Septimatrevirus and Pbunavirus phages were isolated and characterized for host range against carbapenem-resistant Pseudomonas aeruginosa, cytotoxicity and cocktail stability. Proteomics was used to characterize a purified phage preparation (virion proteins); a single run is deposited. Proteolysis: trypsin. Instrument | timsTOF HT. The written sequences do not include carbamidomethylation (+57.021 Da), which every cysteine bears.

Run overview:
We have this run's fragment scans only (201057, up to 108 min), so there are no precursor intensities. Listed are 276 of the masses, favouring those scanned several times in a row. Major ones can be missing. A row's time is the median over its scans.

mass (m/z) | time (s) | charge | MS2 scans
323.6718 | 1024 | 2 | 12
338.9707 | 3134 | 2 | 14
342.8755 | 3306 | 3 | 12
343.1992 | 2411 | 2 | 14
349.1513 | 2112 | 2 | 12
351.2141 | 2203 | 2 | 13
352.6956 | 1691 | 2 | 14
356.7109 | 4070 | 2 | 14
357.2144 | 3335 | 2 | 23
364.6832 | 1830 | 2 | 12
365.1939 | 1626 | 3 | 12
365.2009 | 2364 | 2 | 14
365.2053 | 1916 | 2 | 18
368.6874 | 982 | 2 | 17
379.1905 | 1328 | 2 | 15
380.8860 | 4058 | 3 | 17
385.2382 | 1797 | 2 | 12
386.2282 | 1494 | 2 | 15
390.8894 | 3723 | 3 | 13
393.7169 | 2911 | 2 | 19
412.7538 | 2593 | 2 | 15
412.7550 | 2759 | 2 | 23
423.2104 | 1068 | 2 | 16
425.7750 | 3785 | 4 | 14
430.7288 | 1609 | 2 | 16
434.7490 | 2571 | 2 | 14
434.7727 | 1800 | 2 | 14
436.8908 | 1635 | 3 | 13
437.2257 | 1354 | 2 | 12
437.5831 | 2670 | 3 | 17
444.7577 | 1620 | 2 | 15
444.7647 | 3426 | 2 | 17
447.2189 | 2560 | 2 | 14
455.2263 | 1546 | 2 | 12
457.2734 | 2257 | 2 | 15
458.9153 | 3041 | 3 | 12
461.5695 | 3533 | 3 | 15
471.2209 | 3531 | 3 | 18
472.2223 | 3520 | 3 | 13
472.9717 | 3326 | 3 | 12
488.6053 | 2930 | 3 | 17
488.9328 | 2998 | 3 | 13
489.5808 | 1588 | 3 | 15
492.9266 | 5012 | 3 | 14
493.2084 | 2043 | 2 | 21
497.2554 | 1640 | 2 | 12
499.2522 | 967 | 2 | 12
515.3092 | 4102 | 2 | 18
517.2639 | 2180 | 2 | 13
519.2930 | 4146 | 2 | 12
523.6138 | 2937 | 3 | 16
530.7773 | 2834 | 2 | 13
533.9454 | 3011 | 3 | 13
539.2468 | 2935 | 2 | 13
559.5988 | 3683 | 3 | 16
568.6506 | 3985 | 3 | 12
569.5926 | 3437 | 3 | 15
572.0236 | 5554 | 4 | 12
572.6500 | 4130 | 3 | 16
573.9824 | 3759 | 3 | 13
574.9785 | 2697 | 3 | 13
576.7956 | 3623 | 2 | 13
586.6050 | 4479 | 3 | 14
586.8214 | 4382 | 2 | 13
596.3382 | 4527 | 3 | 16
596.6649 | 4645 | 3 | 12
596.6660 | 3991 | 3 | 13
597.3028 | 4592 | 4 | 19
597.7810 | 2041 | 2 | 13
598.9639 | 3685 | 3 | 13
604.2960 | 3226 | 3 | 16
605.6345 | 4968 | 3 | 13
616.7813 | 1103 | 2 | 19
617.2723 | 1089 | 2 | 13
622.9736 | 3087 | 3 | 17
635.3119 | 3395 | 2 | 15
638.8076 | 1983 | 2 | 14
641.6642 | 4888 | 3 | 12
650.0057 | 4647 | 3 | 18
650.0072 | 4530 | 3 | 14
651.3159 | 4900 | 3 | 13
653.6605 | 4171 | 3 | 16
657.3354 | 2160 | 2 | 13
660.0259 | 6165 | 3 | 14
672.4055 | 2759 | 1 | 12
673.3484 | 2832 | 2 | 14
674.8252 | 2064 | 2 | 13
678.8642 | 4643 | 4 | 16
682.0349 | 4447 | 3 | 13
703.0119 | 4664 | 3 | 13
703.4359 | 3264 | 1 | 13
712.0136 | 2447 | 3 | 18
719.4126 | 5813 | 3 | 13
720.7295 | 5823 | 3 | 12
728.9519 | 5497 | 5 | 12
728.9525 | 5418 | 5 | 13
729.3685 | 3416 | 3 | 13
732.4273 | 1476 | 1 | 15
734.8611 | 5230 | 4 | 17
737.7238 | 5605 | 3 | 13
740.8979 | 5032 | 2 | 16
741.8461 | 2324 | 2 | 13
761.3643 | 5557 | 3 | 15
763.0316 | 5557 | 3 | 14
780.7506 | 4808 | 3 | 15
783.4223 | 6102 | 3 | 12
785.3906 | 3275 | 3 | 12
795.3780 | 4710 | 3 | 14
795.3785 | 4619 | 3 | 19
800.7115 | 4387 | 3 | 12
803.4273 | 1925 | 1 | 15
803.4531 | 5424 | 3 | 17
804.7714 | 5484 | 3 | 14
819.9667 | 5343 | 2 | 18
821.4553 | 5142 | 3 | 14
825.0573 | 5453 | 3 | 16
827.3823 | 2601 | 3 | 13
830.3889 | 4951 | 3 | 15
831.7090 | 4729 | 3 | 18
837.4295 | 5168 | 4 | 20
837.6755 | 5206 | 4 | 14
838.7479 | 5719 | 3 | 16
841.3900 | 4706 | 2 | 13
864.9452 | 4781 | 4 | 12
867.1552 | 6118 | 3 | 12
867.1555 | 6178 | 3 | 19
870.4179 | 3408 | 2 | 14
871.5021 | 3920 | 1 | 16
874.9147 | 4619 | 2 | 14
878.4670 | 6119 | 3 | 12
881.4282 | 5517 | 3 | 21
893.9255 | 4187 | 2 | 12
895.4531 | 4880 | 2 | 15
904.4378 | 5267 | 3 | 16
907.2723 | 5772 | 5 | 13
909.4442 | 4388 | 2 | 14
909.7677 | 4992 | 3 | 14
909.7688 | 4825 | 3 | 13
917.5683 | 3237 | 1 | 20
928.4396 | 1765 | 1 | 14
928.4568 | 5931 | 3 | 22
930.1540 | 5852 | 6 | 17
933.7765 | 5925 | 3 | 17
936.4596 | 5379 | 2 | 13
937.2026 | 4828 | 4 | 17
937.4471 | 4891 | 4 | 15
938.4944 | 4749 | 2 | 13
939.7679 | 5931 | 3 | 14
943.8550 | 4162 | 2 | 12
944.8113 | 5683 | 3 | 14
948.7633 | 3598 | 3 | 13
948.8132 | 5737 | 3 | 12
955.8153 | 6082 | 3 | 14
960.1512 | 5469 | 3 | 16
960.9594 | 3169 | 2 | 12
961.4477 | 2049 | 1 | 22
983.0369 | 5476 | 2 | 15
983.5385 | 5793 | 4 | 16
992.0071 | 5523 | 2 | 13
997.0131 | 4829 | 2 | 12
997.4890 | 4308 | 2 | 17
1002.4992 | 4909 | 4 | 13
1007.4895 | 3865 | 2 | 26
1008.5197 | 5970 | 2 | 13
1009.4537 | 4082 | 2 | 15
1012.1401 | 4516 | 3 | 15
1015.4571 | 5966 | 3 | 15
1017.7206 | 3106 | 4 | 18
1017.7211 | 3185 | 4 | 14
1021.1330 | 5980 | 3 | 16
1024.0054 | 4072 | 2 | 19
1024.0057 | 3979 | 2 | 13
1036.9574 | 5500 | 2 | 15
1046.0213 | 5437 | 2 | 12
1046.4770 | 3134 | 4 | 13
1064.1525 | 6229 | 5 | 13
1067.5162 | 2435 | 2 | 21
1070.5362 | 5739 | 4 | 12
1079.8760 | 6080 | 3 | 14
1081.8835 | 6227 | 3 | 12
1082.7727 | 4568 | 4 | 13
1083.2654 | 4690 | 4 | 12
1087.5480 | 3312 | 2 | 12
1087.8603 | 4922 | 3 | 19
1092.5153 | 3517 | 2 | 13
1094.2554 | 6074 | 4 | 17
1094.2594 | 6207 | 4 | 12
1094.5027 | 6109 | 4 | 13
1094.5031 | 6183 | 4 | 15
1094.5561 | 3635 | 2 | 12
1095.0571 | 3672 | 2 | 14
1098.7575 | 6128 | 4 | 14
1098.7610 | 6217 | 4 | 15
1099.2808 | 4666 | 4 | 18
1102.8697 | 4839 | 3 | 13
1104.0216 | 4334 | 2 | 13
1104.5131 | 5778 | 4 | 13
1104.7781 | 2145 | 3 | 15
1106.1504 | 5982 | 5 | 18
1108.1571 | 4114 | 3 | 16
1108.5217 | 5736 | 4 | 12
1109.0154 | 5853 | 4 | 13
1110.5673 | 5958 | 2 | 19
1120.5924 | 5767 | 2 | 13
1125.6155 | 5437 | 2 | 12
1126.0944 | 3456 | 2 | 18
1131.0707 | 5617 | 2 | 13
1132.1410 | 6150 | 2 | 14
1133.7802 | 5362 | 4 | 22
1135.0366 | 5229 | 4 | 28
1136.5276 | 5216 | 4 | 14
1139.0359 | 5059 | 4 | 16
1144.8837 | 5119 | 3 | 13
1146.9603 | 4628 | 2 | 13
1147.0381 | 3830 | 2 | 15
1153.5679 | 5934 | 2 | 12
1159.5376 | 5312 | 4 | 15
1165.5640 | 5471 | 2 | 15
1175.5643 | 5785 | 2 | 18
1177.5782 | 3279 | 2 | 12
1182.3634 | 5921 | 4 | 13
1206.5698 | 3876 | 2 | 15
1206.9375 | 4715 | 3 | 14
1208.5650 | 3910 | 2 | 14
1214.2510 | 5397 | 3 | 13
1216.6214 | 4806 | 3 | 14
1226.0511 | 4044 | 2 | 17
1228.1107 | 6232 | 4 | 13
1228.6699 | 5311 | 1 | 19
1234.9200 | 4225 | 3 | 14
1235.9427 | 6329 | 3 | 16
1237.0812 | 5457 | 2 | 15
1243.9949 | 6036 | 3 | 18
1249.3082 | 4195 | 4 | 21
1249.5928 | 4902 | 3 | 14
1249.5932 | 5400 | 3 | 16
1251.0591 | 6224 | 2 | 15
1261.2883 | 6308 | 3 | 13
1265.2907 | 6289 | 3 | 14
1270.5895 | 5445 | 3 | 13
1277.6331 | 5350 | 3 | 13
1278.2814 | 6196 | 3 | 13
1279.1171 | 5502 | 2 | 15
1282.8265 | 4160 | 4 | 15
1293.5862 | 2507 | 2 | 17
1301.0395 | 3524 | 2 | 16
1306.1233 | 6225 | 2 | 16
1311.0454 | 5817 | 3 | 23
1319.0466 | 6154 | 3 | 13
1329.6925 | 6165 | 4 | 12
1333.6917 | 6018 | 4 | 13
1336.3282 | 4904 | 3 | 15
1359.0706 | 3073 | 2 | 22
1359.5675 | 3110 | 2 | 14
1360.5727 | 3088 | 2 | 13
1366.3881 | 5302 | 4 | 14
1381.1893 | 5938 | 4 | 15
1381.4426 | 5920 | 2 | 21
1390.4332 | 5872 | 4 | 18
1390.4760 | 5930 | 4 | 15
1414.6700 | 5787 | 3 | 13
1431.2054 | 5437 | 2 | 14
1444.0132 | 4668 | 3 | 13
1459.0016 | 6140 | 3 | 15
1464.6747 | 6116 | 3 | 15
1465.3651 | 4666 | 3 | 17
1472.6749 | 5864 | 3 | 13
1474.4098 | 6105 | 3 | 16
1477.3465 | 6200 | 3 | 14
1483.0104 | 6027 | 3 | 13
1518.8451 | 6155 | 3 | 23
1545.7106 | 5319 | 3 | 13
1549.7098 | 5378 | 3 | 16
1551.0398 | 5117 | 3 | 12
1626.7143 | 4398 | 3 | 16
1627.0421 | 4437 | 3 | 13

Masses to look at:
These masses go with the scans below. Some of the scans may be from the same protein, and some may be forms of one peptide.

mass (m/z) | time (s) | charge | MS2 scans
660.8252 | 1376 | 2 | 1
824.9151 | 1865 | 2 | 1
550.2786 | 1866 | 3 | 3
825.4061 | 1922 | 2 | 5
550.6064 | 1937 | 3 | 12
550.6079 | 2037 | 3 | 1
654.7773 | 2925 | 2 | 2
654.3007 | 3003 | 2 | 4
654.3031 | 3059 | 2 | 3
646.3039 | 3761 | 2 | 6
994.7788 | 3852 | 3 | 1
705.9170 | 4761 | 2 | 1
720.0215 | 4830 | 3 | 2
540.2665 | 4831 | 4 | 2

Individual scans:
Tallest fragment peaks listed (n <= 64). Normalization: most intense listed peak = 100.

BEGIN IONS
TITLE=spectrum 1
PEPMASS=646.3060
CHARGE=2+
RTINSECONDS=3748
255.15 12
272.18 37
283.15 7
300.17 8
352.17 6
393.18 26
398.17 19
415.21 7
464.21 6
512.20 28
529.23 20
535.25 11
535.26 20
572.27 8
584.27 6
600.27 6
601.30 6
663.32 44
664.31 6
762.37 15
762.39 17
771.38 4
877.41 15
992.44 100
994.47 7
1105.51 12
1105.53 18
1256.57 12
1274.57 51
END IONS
Candidate peptides: {"WLDDVQAAMDK": "99%"}
From: Endolysin (A0A6M4B769, Pseudomonas phage Epa15)
Interpreted peaks: 393.18 [y(3)]; 464.21 [y(4)]; 535.26 [y(5)]; 663.32 [y(6)]; 762.39 [y(7)]; 877.41 [y(8)]; 992.44 [y(9)]; 1105.53 [y(10)]; 300.17 [b(2)]; 415.21 [b(3)]; 272.18 [a(2)]

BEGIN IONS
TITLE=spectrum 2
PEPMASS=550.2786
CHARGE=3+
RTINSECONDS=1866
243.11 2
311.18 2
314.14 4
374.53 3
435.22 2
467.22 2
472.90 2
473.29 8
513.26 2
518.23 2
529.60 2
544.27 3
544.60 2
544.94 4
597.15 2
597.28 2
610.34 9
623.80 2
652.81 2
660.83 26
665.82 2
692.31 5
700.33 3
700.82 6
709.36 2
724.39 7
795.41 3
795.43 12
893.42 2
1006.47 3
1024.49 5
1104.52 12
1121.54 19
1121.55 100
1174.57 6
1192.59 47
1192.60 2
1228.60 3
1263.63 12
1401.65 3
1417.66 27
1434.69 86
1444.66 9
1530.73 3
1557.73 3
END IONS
Candidate peptides: {"TINGAAPNDANHGQLR": "99%"}
From: a variant or close relative of Endolysin (A0A6M4B769, Pseudomonas phage Epa15)
Interpreted peaks: 473.29 [y(4)]; 610.34 [y(5)]; 724.39 [y(6)]; 795.43 [y(7)]; 1024.49 [y(9)]; 1121.54 [y(10)]; 1192.59 [y(11)]; 1263.63 [y(12)]; 660.83 [y(13)++]; 1434.69 [y(14)]; 893.42 [y(8)-NH3]; 1006.47 [y(9)-H2O]; 1104.52 [y(10)-NH3]; 1174.57 [y(11)-H2O]; 623.80 [y(12)-NH3++]; 1417.66 [y(14)-NH3]; 1530.73 [y(15)-NH3]; 311.18 [b(3)-H2O]; 544.27 [parent-H2O+++]; 544.60 [parent-NH3+++]

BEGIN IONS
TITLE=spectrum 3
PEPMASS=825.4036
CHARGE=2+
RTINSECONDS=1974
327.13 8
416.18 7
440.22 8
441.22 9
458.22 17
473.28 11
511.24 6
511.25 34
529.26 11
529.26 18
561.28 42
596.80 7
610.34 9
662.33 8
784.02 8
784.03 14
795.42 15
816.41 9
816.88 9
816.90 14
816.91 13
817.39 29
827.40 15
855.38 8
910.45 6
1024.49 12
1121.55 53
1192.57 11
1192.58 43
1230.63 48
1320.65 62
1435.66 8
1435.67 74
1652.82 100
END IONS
Against scan 2, the neutral mass is about 0.98 Da heavier. Shared peaks include scan 2's y(4), y(5), y(7), y(9), y(10) and y(11). Moved by the same mass: scan 2's y(14) to 1435.67.
Candidate peptides: {"TIN(deam)GAAPNDANHGQLR": "99%"}
From: a variant or close relative of Endolysin (A0A6M4B769, Pseudomonas phage Epa15)
Interpreted peaks: 473.28 [y(4)]; 610.34 [y(5)]; 795.42 [y(7)]; 910.45 [y(8)]; 1024.49 [y(9)]; 1121.55 [y(10)]; 561.28 [y(10)++]; 1192.58 [y(11)]; 596.80 [y(11)++]; 1320.65 [y(13)]; 1435.67 [y(14)]; 458.22 [b(5)]; 529.26 [b(6)]; 855.38 [b(9)]; 440.22 [b(5)-H2O]; 511.25 [b(6)-H2O]; 816.41 [parent-H2O++]; 816.88 [parent-NH3++]; 816.91 [parent-H2O++ isotope]

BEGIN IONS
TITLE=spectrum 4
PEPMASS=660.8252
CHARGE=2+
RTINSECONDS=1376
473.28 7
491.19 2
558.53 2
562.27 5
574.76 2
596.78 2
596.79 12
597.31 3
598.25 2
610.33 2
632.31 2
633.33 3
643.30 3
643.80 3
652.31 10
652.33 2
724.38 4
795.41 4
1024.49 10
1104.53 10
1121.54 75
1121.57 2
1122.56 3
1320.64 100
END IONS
Compared with scan 2, this peptide measures about 328.18 Da lighter. Recurring here: scan 2's y(4), y(5), y(6), y(7), y(9) and y(10).
Candidate peptides: {"GAAPNDANHGQLR": "99%"}
From: a variant or close relative of Endolysin (A0A6M4B769, Pseudomonas phage Epa15)
Interpreted peaks: 473.28 [y(4)]; 610.33 [y(5)]; 724.38 [y(6)]; 795.41 [y(7)]; 1024.49 [y(9)]; 1121.54 [y(10)]; 596.79 [y(11)++]; 632.31 [y(12)++]; 1104.53 [y(10)-NH3]; 652.31 [parent-NH3++]; 1320.64 [parent]

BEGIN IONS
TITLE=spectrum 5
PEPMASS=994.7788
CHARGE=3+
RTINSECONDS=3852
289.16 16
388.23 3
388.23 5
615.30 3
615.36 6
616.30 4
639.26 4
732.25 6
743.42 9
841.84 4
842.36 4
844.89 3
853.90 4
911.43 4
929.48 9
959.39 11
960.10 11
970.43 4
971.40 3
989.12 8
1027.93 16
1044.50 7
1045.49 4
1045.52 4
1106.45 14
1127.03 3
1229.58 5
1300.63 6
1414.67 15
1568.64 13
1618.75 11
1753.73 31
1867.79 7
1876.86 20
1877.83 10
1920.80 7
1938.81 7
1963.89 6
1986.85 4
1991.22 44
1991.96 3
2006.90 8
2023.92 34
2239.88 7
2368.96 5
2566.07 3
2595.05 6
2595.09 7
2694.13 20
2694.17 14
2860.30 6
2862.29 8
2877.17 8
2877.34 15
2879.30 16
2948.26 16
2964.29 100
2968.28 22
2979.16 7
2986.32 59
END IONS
Candidate peptides: {"SHNDYDQVFGNSGFNANADGEQNLVGGR": "99%"}
Interpreted peaks: 289.16 [y(3)]; 388.23 [y(4)]; 615.36 [y(6)]; 743.42 [y(7)]; 929.48 [y(9)]; 1044.50 [y(10)]; 1229.58 [y(12)]; 615.30 [y(12)++]; 1300.63 [y(13)]; 1414.67 [y(14)]; 1618.75 [y(16)]; 1876.86 [y(19)]; 2023.92 [y(20)]; 732.25 [b(6)]; 959.39 [b(8)]; 1106.45 [b(9)]; 639.26 [b(11)++]; 1568.64 [b(14)]; 841.84 [b(15)++]; 1753.73 [b(16)]; 1867.79 [b(17)]; 1938.81 [b(18)]; 2239.88 [b(21)]; 2595.09 [b(24)]; 2694.13 [b(25)]; 844.89 [y(17)-NH3++]; 2006.90 [y(20)-NH3]; 1920.80 [b(18)-H2O]

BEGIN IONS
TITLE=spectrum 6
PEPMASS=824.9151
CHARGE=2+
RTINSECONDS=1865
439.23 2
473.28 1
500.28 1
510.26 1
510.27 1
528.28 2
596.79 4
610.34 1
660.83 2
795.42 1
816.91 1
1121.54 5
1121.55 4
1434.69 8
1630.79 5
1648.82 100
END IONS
The same neutral mass as scan 2, in a different charge state and at about the same time. The peaks in common include that scan's y(4), y(5), y(7), y(10), y(13)++ and y(14).
Candidate peptides: {"TINGAAPNDANHGQLR": "90%"}
From: a variant or close relative of Endolysin (A0A6M4B769, Pseudomonas phage Epa15)
Interpreted peaks: 473.28 [y(4)]; 610.34 [y(5)]; 795.42 [y(7)]; 1121.55 [y(10)]; 596.79 [y(11)++]; 660.83 [y(13)++]; 1434.69 [y(14)]; 528.28 [b(6)]; 439.23 [b(5)-H2O]; 510.26 [b(6)-H2O]; 1648.82 [parent]

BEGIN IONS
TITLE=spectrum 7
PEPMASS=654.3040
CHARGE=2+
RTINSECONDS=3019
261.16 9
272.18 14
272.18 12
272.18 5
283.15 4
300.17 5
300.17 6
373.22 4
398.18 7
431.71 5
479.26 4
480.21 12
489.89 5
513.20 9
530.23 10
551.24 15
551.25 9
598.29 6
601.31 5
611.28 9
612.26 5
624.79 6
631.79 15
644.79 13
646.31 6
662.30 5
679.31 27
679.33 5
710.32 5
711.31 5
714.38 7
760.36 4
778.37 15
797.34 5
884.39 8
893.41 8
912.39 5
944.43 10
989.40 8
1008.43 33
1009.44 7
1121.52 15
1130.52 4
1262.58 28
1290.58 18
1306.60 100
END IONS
Against scan 1, the neutral mass is about 16.00 Da heavier. The peaks in common include that scan's b(2). Shifted by that mass: scan 1's y(4) to 480.21, y(5) to 551.25, y(6) to 679.31, y(7) to 778.37, y(8) to 893.41.
Candidate peptides: {"WLDDVQAAM(ox)DK": "99%"}
From: Endolysin (A0A6M4B769, Pseudomonas phage Epa15)
Interpreted peaks: 480.21 [y(4)]; 551.25 [y(5)]; 679.31 [y(6)]; 778.37 [y(7)]; 893.41 [y(8)]; 1008.43 [y(9)]; 1121.52 [y(10)]; 300.17 [b(2)]; 530.23 [b(4)]; 714.38 [y(7)-CH4SO]; 760.36 [y(7)-H2O]; 611.28 [b(5)-H2O]; 272.18 [a(2)]

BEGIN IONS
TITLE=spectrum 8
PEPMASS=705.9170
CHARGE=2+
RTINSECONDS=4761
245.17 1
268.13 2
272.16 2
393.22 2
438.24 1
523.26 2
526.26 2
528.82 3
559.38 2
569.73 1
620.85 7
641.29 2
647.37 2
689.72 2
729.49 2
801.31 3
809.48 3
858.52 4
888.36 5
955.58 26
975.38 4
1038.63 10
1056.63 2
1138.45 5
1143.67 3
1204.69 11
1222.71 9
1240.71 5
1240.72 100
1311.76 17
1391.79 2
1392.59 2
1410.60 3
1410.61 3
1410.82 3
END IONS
Candidate peptides: {"VAPSTPEGILSVIK": "99%"}
Interpreted peaks: 559.38 [y(5)]; 729.49 [y(7)]; 858.52 [y(8)]; 955.58 [y(9)]; 1056.63 [y(10)]; 528.82 [y(10)++]; 1143.67 [y(11)]; 1240.72 [y(12)]; 620.85 [y(12)++]; 1311.76 [y(13)]; 1038.63 [y(10)-H2O]; 1222.71 [y(12)-H2O]; 647.37 [y(13)-H2O++]; 438.24 [b(5)-H2O]; 1410.82 [parent]

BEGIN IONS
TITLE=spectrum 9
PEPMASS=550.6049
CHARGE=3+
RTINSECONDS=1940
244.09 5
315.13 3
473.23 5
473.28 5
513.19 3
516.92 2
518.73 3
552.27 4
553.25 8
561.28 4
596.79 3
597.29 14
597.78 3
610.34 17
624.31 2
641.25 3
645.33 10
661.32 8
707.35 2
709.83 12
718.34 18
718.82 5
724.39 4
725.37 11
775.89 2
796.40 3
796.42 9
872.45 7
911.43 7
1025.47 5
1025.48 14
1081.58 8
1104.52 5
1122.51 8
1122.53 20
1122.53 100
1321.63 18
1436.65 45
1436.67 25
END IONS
Compared with scan 6, the neutral mass is about 0.98 Da heavier. Recurring here: scan 6's y(4) and y(5). Moved by the same mass, divided by the ion's charge: that scan's y(7) to 796.42, y(10) to 1122.53, y(11)++ to 597.29, y(13)++ to 661.32.
Candidate peptides: {"TINGAAPNDAN(deam)HGQLR": "98%"}
From: a variant or close relative of Endolysin (A0A6M4B769, Pseudomonas phage Epa15)
Interpreted peaks: 473.28 [y(4)]; 610.34 [y(5)]; 725.37 [y(6)]; 796.42 [y(7)]; 911.43 [y(8)]; 1025.48 [y(9)]; 1122.53 [y(10)]; 597.29 [y(11)++]; 1321.63 [y(13)]; 661.32 [y(13)++]; 718.34 [y(14)++]; 516.92 [y(15)+++]; 1104.52 [y(10)-H2O]; 553.25 [y(10)-NH3++]; 709.83 [y(14)-NH3++]

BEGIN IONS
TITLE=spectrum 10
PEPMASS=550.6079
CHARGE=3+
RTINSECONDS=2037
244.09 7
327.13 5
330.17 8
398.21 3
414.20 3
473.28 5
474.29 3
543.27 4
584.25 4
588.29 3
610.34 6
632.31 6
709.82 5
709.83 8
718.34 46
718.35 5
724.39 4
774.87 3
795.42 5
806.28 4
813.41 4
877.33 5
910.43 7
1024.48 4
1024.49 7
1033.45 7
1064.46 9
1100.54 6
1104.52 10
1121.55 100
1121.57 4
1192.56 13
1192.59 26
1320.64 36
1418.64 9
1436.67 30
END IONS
Same precursor as scan 9, but 2 min later. A modification may sit on another residue here, which would move the fragments between the two sites. Recurring here: scan 9's y(4), y(5) and y(14)++.
Candidate peptides: {"TIN(deam)GAAPNDANHGQLR": "99%"}
From: a variant or close relative of Endolysin (A0A6M4B769, Pseudomonas phage Epa15)
Interpreted peaks: 473.28 [y(4)]; 610.34 [y(5)]; 724.39 [y(6)]; 795.42 [y(7)]; 398.21 [y(7)++]; 910.43 [y(8)]; 1024.49 [y(9)]; 1121.55 [y(10)]; 1192.59 [y(11)]; 632.31 [y(12)++]; 1320.64 [y(13)]; 718.34 [y(14)++]; 774.87 [y(15)++]; 330.17 [b(3)]; 1104.52 [y(10)-NH3]; 588.29 [y(11)-NH3++]; 1418.64 [y(14)-NH3]; 709.83 [y(14)-NH3++]; 244.09 [int(N(deam)GA)]; 327.13 [int(PND)]

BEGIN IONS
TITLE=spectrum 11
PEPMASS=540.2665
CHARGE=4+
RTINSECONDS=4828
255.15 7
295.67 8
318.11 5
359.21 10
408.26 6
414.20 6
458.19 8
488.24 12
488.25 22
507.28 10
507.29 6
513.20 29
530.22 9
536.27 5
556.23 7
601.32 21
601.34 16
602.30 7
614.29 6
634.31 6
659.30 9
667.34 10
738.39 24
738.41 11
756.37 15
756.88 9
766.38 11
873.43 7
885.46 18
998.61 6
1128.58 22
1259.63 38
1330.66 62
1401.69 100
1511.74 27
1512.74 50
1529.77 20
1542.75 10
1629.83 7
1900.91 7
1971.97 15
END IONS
Compared with scan 1, this peptide measures about 866.44 Da heavier. Moved by the same mass: scan 1's y(3) to 1259.63 (y(10) here), y(4) to 1330.66 (y(11) here), y(5) to 1401.69 (y(12) here), y(6) to 1529.77 (y(13) here), y(10) to 1971.97 (y(17) here).
Candidate peptides: {"WLDDVQAAMDKFHIESPR": "99%"}
From: Endolysin (A0A6M4B769, Pseudomonas phage Epa15)
Interpreted peaks: 359.21 [y(3)]; 488.25 [y(4)]; 601.34 [y(5)]; 738.39 [y(6)]; 885.46 [y(7)]; 507.28 [y(8)++]; 1128.58 [y(9)]; 1259.63 [y(10)]; 1330.66 [y(11)]; 1401.69 [y(12)]; 1529.77 [y(13)]; 1971.97 [y(17)]; 530.22 [b(4)]; 1511.74 [y(13)-H2O]; 1512.74 [y(13)-NH3]; 756.37 [y(13)-H2O++]; 318.11 [int(AMD)]; 458.19 [int(DDVQ)]

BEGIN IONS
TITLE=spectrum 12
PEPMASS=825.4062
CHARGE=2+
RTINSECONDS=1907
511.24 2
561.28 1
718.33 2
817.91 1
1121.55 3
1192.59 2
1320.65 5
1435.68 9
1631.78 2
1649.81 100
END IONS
Same neutral mass as scan 10, at another charge, but 2 min earlier. The peaks in common include scan 10's y(10), y(11), y(13) and y(14)++.
Candidate peptides: {"TIN(deam)GAAPNDANHGQLR": "90%"}
From: a variant or close relative of Endolysin (A0A6M4B769, Pseudomonas phage Epa15)
Interpreted peaks: 1121.55 [y(10)]; 561.28 [y(10)++]; 1192.59 [y(11)]; 1320.65 [y(13)]; 1435.68 [y(14)]; 718.33 [y(14)++]; 511.24 [b(6)-H2O]; 1649.81 [parent]

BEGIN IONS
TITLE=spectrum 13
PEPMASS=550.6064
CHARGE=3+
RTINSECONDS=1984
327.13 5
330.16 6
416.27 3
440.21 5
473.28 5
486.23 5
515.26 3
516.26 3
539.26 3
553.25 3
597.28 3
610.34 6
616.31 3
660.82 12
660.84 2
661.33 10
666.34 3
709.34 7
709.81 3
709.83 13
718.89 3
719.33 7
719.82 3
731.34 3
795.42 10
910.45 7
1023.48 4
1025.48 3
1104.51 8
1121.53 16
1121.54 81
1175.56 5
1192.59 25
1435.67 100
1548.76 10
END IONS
The same neutral mass as scan 12, at another charge. Recurring here: that scan's y(10), y(11) and y(14).
Candidate peptides: {"TIN(deam)GAAPNDANHGQLR": "98%"}
From: a variant or close relative of Endolysin (A0A6M4B769, Pseudomonas phage Epa15)
Interpreted peaks: 416.27 [y(3)]; 473.28 [y(4)]; 610.34 [y(5)]; 795.42 [y(7)]; 910.45 [y(8)]; 1121.54 [y(10)]; 1192.59 [y(11)]; 660.82 [y(13)++]; 1435.67 [y(14)]; 1548.76 [y(15)]; 330.16 [b(3)]; 1104.51 [y(10)-NH3]; 1175.56 [y(11)-NH3]; 709.34 [y(14)-H2O++]; 709.83 [y(14)-NH3++]; 440.21 [b(5)-H2O]; 327.13 [int(PND)]

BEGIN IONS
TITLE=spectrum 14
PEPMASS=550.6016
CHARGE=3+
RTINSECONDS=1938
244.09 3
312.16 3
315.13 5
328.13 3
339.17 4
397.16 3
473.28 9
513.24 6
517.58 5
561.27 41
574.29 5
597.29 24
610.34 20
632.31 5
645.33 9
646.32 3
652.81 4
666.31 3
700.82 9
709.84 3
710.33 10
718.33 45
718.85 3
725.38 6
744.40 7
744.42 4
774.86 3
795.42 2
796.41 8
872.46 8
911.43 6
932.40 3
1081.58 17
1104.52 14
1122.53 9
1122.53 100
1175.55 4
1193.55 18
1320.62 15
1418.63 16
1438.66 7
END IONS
The same precursor as scan 9 and at about the same time. Recurring here: that scan's y(4), y(5), y(6), y(7), y(8), y(10), y(11)++ and y(14)++.
Candidate peptides: {"TINGAAPNDAN(deam)HGQLR": "90%"}
From: a variant or close relative of Endolysin (A0A6M4B769, Pseudomonas phage Epa15)
Interpreted peaks: 473.28 [y(4)]; 610.34 [y(5)]; 725.38 [y(6)]; 796.41 [y(7)]; 911.43 [y(8)]; 513.24 [y(9)++]; 1122.53 [y(10)]; 1193.55 [y(11)]; 597.29 [y(11)++]; 718.33 [y(14)++]; 1104.52 [y(10)-H2O]; 1175.55 [y(11)-H2O]; 652.81 [y(13)-NH3++]; 1418.63 [y(14)-NH3]; 312.16 [b(3)-NH3]

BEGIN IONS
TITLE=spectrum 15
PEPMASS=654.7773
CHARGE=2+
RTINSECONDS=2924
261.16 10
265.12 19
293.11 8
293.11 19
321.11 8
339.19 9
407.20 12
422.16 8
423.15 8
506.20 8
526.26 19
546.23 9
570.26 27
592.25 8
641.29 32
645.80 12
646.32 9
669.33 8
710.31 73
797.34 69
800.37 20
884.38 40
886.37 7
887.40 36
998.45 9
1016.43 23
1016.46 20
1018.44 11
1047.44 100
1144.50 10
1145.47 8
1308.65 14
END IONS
Candidate peptides: {"YEESMVYMEK": "99%"}
Interpreted peaks: 407.20 [y(3)]; 570.26 [y(4)]; 669.33 [y(5)]; 800.37 [y(6)]; 887.40 [y(7)]; 1016.43 [y(8)]; 1145.47 [y(9)]; 293.11 [b(2)]; 422.16 [b(3)]; 998.45 [y(8)-H2O]; 265.12 [a(2)]

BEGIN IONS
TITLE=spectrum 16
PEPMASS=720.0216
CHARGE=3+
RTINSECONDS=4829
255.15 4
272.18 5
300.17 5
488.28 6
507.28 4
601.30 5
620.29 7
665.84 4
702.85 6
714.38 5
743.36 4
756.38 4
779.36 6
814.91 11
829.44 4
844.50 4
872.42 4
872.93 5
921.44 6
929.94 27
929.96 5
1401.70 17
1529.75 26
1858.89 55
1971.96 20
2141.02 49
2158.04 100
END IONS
The same neutral mass as scan 11, at another charge and at about the same time. Recurring here: scan 11's y(8)++, y(12), y(13) and y(17).
Candidate peptides: {"WLDDVQAAMDKFHIESPR": "99%"}
From: Endolysin (A0A6M4B769, Pseudomonas phage Epa15)
Interpreted peaks: 507.28 [y(8)++]; 665.84 [y(11)++]; 1401.70 [y(12)]; 1529.75 [y(13)]; 814.91 [y(14)++]; 872.42 [y(15)++]; 1858.89 [y(16)]; 929.94 [y(16)++]; 1971.96 [y(17)]; 300.17 [b(2)]; 779.36 [b(13)++]; 756.38 [y(13)-H2O++]; 921.44 [y(16)-NH3++]; 2158.04 [parent]

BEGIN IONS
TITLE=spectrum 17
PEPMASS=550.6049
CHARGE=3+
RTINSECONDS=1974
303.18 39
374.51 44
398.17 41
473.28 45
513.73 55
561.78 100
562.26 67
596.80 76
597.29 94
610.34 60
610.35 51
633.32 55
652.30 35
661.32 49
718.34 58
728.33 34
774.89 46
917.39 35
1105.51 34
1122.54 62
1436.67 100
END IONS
Same precursor as scan 9. Recurring here: that scan's y(4), y(5), y(10), y(11)++, y(13)++ and y(14)++.
Candidate peptides: {"TINGAAPNDAN(deam)HGQLR": "70%", "TINGAAPN(deam)DANHGQLR": "15%"}
From: a variant or close relative of Endolysin (A0A6M4B769, Pseudomonas phage Epa15)
Interpreted peaks (first sequence): 473.28 [y(4)]; 610.34 [y(5)]; 1122.54 [y(10)]; 561.78 [y(10)++]; 597.29 [y(11)++]; 661.32 [y(13)++]; 718.34 [y(14)++]; 774.89 [y(15)++]; 1105.51 [y(10)-NH3]; 652.30 [y(13)-H2O++]; 398.17 [int(APND)]

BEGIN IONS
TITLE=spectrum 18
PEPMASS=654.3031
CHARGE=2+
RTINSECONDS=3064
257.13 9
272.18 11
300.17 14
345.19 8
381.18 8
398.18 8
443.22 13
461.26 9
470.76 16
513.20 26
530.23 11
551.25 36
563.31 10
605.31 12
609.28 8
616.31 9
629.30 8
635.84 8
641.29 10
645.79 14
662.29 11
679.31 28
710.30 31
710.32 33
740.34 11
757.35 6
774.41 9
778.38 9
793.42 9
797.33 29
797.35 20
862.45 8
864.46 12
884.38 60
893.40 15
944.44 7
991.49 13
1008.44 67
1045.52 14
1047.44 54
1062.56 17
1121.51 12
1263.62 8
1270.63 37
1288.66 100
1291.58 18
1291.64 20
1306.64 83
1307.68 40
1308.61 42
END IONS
The same precursor as scan 7. Recurring here: that scan's b(2), b(4), y(5), y(6), y(7), y(8), y(9) and y(10).
Candidate peptides: {"WLDDVQAAM(ox)DK": "99%"}
From: Endolysin (A0A6M4B769, Pseudomonas phage Epa15)
Interpreted peaks: 551.25 [y(5)]; 679.31 [y(6)]; 778.38 [y(7)]; 893.40 [y(8)]; 1008.44 [y(9)]; 1121.51 [y(10)]; 300.17 [b(2)]; 530.23 [b(4)]; 629.30 [b(5)]; 757.35 [b(6)]; 662.29 [y(6)-NH3]; 381.18 [y(7)-NH3++]; 944.44 [y(9)-CH4SO]; 740.34 [b(6)-NH3]; 272.18 [a(2)]; 645.79 [parent-NH3++]; 443.22 [int(LDDV)]

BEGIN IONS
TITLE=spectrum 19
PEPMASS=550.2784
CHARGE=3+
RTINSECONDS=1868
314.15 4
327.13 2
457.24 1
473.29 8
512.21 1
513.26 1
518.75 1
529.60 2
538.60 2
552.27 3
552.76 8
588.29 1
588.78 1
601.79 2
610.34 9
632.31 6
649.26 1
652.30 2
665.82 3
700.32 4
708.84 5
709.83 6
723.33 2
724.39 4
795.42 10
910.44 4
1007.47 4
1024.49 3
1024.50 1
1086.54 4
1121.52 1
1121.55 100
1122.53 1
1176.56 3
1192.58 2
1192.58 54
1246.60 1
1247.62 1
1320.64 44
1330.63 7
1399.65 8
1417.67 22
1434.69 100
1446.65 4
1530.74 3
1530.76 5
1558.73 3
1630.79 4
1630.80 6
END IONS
Same precursor as scan 2 and at about the same time. The peaks in common include that scan's y(4), y(5), y(6), y(7), y(9), y(10), y(11) and y(14).
Candidate peptides: {"TINGAAPNDANHGQLR": "99%"}
From: a variant or close relative of Endolysin (A0A6M4B769, Pseudomonas phage Epa15)
Interpreted peaks: 473.29 [y(4)]; 610.34 [y(5)]; 724.39 [y(6)]; 795.42 [y(7)]; 910.44 [y(8)]; 1024.49 [y(9)]; 1121.55 [y(10)]; 1192.58 [y(11)]; 632.31 [y(12)++]; 1320.64 [y(13)]; 1434.69 [y(14)]; 457.24 [b(5)]; 1176.56 [b(12)]; 588.78 [b(12)++]; 1007.47 [y(9)-NH3]; 552.27 [y(10)-H2O++]; 552.76 [y(10)-NH3++]; 588.29 [y(11)-NH3++]; 1246.60 [y(12)-NH3]; 652.30 [y(13)-NH3++]; 1417.67 [y(14)-NH3]; 708.84 [y(14)-H2O++]; 1530.74 [y(15)-NH3]; 314.15 [int(NGAA)]; 327.13 [int(PND)]; 1247.62 [y(12)-NH3 isotope]

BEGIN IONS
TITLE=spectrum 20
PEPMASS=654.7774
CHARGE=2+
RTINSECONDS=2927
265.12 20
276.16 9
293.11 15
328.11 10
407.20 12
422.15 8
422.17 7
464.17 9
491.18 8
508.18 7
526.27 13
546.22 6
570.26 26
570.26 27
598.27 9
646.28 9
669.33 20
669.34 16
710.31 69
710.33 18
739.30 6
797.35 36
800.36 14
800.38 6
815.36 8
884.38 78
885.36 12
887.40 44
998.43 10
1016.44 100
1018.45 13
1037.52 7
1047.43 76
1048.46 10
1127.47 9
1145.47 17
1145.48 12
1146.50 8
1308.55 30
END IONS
The same precursor as scan 15 and at about the same time. Recurring here: scan 15's b(3), y(3), y(4), y(5), y(6), y(7), y(8) and y(9).
Candidate peptides: {"YEESMVYMEK": "99%"}
Interpreted peaks: 276.16 [y(2)]; 407.20 [y(3)]; 570.26 [y(4)]; 669.33 [y(5)]; 800.36 [y(6)]; 887.40 [y(7)]; 1016.44 [y(8)]; 1145.48 [y(9)]; 293.11 [b(2)]; 422.15 [b(3)]; 739.30 [b(6)]; 998.43 [y(8)-H2O]; 1127.47 [y(9)-H2O]; 491.18 [b(4)-H2O]; 265.12 [a(2)]; 1308.55 [parent]

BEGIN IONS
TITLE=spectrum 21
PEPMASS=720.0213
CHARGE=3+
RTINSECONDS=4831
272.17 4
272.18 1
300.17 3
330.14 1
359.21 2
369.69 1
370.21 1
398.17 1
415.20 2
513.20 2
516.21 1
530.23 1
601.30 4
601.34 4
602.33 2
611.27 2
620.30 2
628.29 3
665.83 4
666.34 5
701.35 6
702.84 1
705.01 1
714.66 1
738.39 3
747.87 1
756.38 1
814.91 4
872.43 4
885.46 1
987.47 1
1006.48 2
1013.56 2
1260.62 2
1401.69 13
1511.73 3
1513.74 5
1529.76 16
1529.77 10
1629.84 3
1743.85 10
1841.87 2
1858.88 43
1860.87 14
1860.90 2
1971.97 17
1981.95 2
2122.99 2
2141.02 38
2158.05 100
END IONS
Same precursor as scan 16 and at about the same time. The peaks in common include that scan's b(2), y(11)++, y(12), y(13), y(14)++, y(15)++, y(16) and y(17).
Candidate peptides: {"WLDDVQAAMDKFHIESPR": "99%"}
From: Endolysin (A0A6M4B769, Pseudomonas phage Epa15)
Interpreted peaks: 272.17 [y(2)]; 359.21 [y(3)]; 601.34 [y(5)]; 738.39 [y(6)]; 369.69 [y(6)++]; 885.46 [y(7)]; 1013.56 [y(8)]; 665.83 [y(11)++]; 1401.69 [y(12)]; 701.35 [y(12)++]; 1529.76 [y(13)]; 814.91 [y(14)++]; 1743.85 [y(15)]; 872.43 [y(15)++]; 1858.88 [y(16)]; 620.30 [y(16)+++]; 1971.97 [y(17)]; 300.17 [b(2)]; 415.20 [b(3)]; 530.23 [b(4)]; 1511.73 [y(13)-H2O]; 756.38 [y(13)-H2O++]; 1841.87 [y(16)-NH3]; 628.29 [b(11)-H2O++]; 2158.05 [parent]; 370.21 [int(VQAA)]; 666.34 [y(11)++ isotope]

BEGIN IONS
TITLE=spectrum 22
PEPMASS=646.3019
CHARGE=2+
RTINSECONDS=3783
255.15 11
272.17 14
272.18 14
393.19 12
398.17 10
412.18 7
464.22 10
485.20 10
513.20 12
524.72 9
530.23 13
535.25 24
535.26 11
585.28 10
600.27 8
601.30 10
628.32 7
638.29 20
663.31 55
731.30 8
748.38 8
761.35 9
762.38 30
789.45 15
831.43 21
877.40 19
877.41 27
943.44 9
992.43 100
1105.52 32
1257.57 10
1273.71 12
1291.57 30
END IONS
Same precursor as scan 1. Shared peaks include that scan's y(3), y(4), y(5), y(6), y(7), y(8), y(9) and y(10).
Candidate peptides: {"WLDDVQAAMDK": "99%"}
From: Endolysin (A0A6M4B769, Pseudomonas phage Epa15)
Interpreted peaks: 393.19 [y(3)]; 464.22 [y(4)]; 535.25 [y(5)]; 663.31 [y(6)]; 762.38 [y(7)]; 877.41 [y(8)]; 992.43 [y(9)]; 1105.52 [y(10)]; 530.23 [b(4)]; 272.18 [a(2)]

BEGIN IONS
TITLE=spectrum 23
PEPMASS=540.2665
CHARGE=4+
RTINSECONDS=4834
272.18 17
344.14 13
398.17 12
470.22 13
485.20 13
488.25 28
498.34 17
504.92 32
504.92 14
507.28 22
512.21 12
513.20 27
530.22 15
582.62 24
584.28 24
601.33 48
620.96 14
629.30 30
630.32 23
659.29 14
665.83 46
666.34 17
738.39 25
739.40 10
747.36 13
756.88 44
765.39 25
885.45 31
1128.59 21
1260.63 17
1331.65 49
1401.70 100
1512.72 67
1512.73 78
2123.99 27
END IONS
The same precursor as scan 11 and at about the same time. The peaks in common include that scan's b(4), y(4), y(5), y(6), y(7), y(8)++, y(9) and y(12).
Candidate peptides: {"WLDDVQAAMDKFHIESPR": "99%"}
From: Endolysin (A0A6M4B769, Pseudomonas phage Epa15)
Interpreted peaks: 488.25 [y(4)]; 601.33 [y(5)]; 738.39 [y(6)]; 885.45 [y(7)]; 507.28 [y(8)++]; 1128.59 [y(9)]; 630.32 [y(10)++]; 665.83 [y(11)++]; 1401.70 [y(12)]; 765.39 [y(13)++]; 530.22 [b(4)]; 629.30 [b(5)]; 1512.73 [y(13)-NH3]; 756.88 [y(13)-NH3++]; 512.21 [b(4)-H2O]; 272.18 [a(2)]

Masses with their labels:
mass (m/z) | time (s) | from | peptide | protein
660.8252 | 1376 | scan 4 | GAAPNDANHGQLR | a variant or close relative of Endolysin (A0A6M4B769)
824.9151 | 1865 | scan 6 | TINGAAPNDANHGQLR | a variant or close relative of Endolysin (A0A6M4B769)
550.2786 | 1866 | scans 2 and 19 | TINGAAPNDANHGQLR | a variant or close relative of Endolysin (A0A6M4B769)
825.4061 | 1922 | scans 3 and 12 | TIN(deam)GAAPNDANHGQLR | a variant or close relative of Endolysin (A0A6M4B769)
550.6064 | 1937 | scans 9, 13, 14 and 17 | TIN(deam)GAAPNDANHGQLR | a variant or close relative of Endolysin (A0A6M4B769)
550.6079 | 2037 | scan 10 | TIN(deam)GAAPNDANHGQLR | a variant or close relative of Endolysin (A0A6M4B769)
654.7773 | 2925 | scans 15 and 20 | YEESMVYMEK | -
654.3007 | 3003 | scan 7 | WLDDVQAAM(ox)DK | Endolysin (A0A6M4B769)
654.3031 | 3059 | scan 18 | WLDDVQAAM(ox)DK | Endolysin (A0A6M4B769)
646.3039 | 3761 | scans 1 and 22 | WLDDVQAAMDK | Endolysin (A0A6M4B769)
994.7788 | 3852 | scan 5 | SHNDYDQVFGNSGFNANADGEQNLVGGR | -
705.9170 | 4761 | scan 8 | VAPSTPEGILSVIK | -
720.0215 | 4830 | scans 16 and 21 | WLDDVQAAMDKFHIESPR | Endolysin (A0A6M4B769)
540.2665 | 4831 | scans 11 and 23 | WLDDVQAAMDKFHIESPR | Endolysin (A0A6M4B769)

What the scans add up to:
- Scans 1, 2, 3, 4, 6, 7, 9, 10, 11, 12, 13, 14, 16, 17, 18, 19, 21, 22 and 23: 4 peptides of Endolysin (A0A6M4B769, Pseudomonas phage Epa15) or of its close relatives.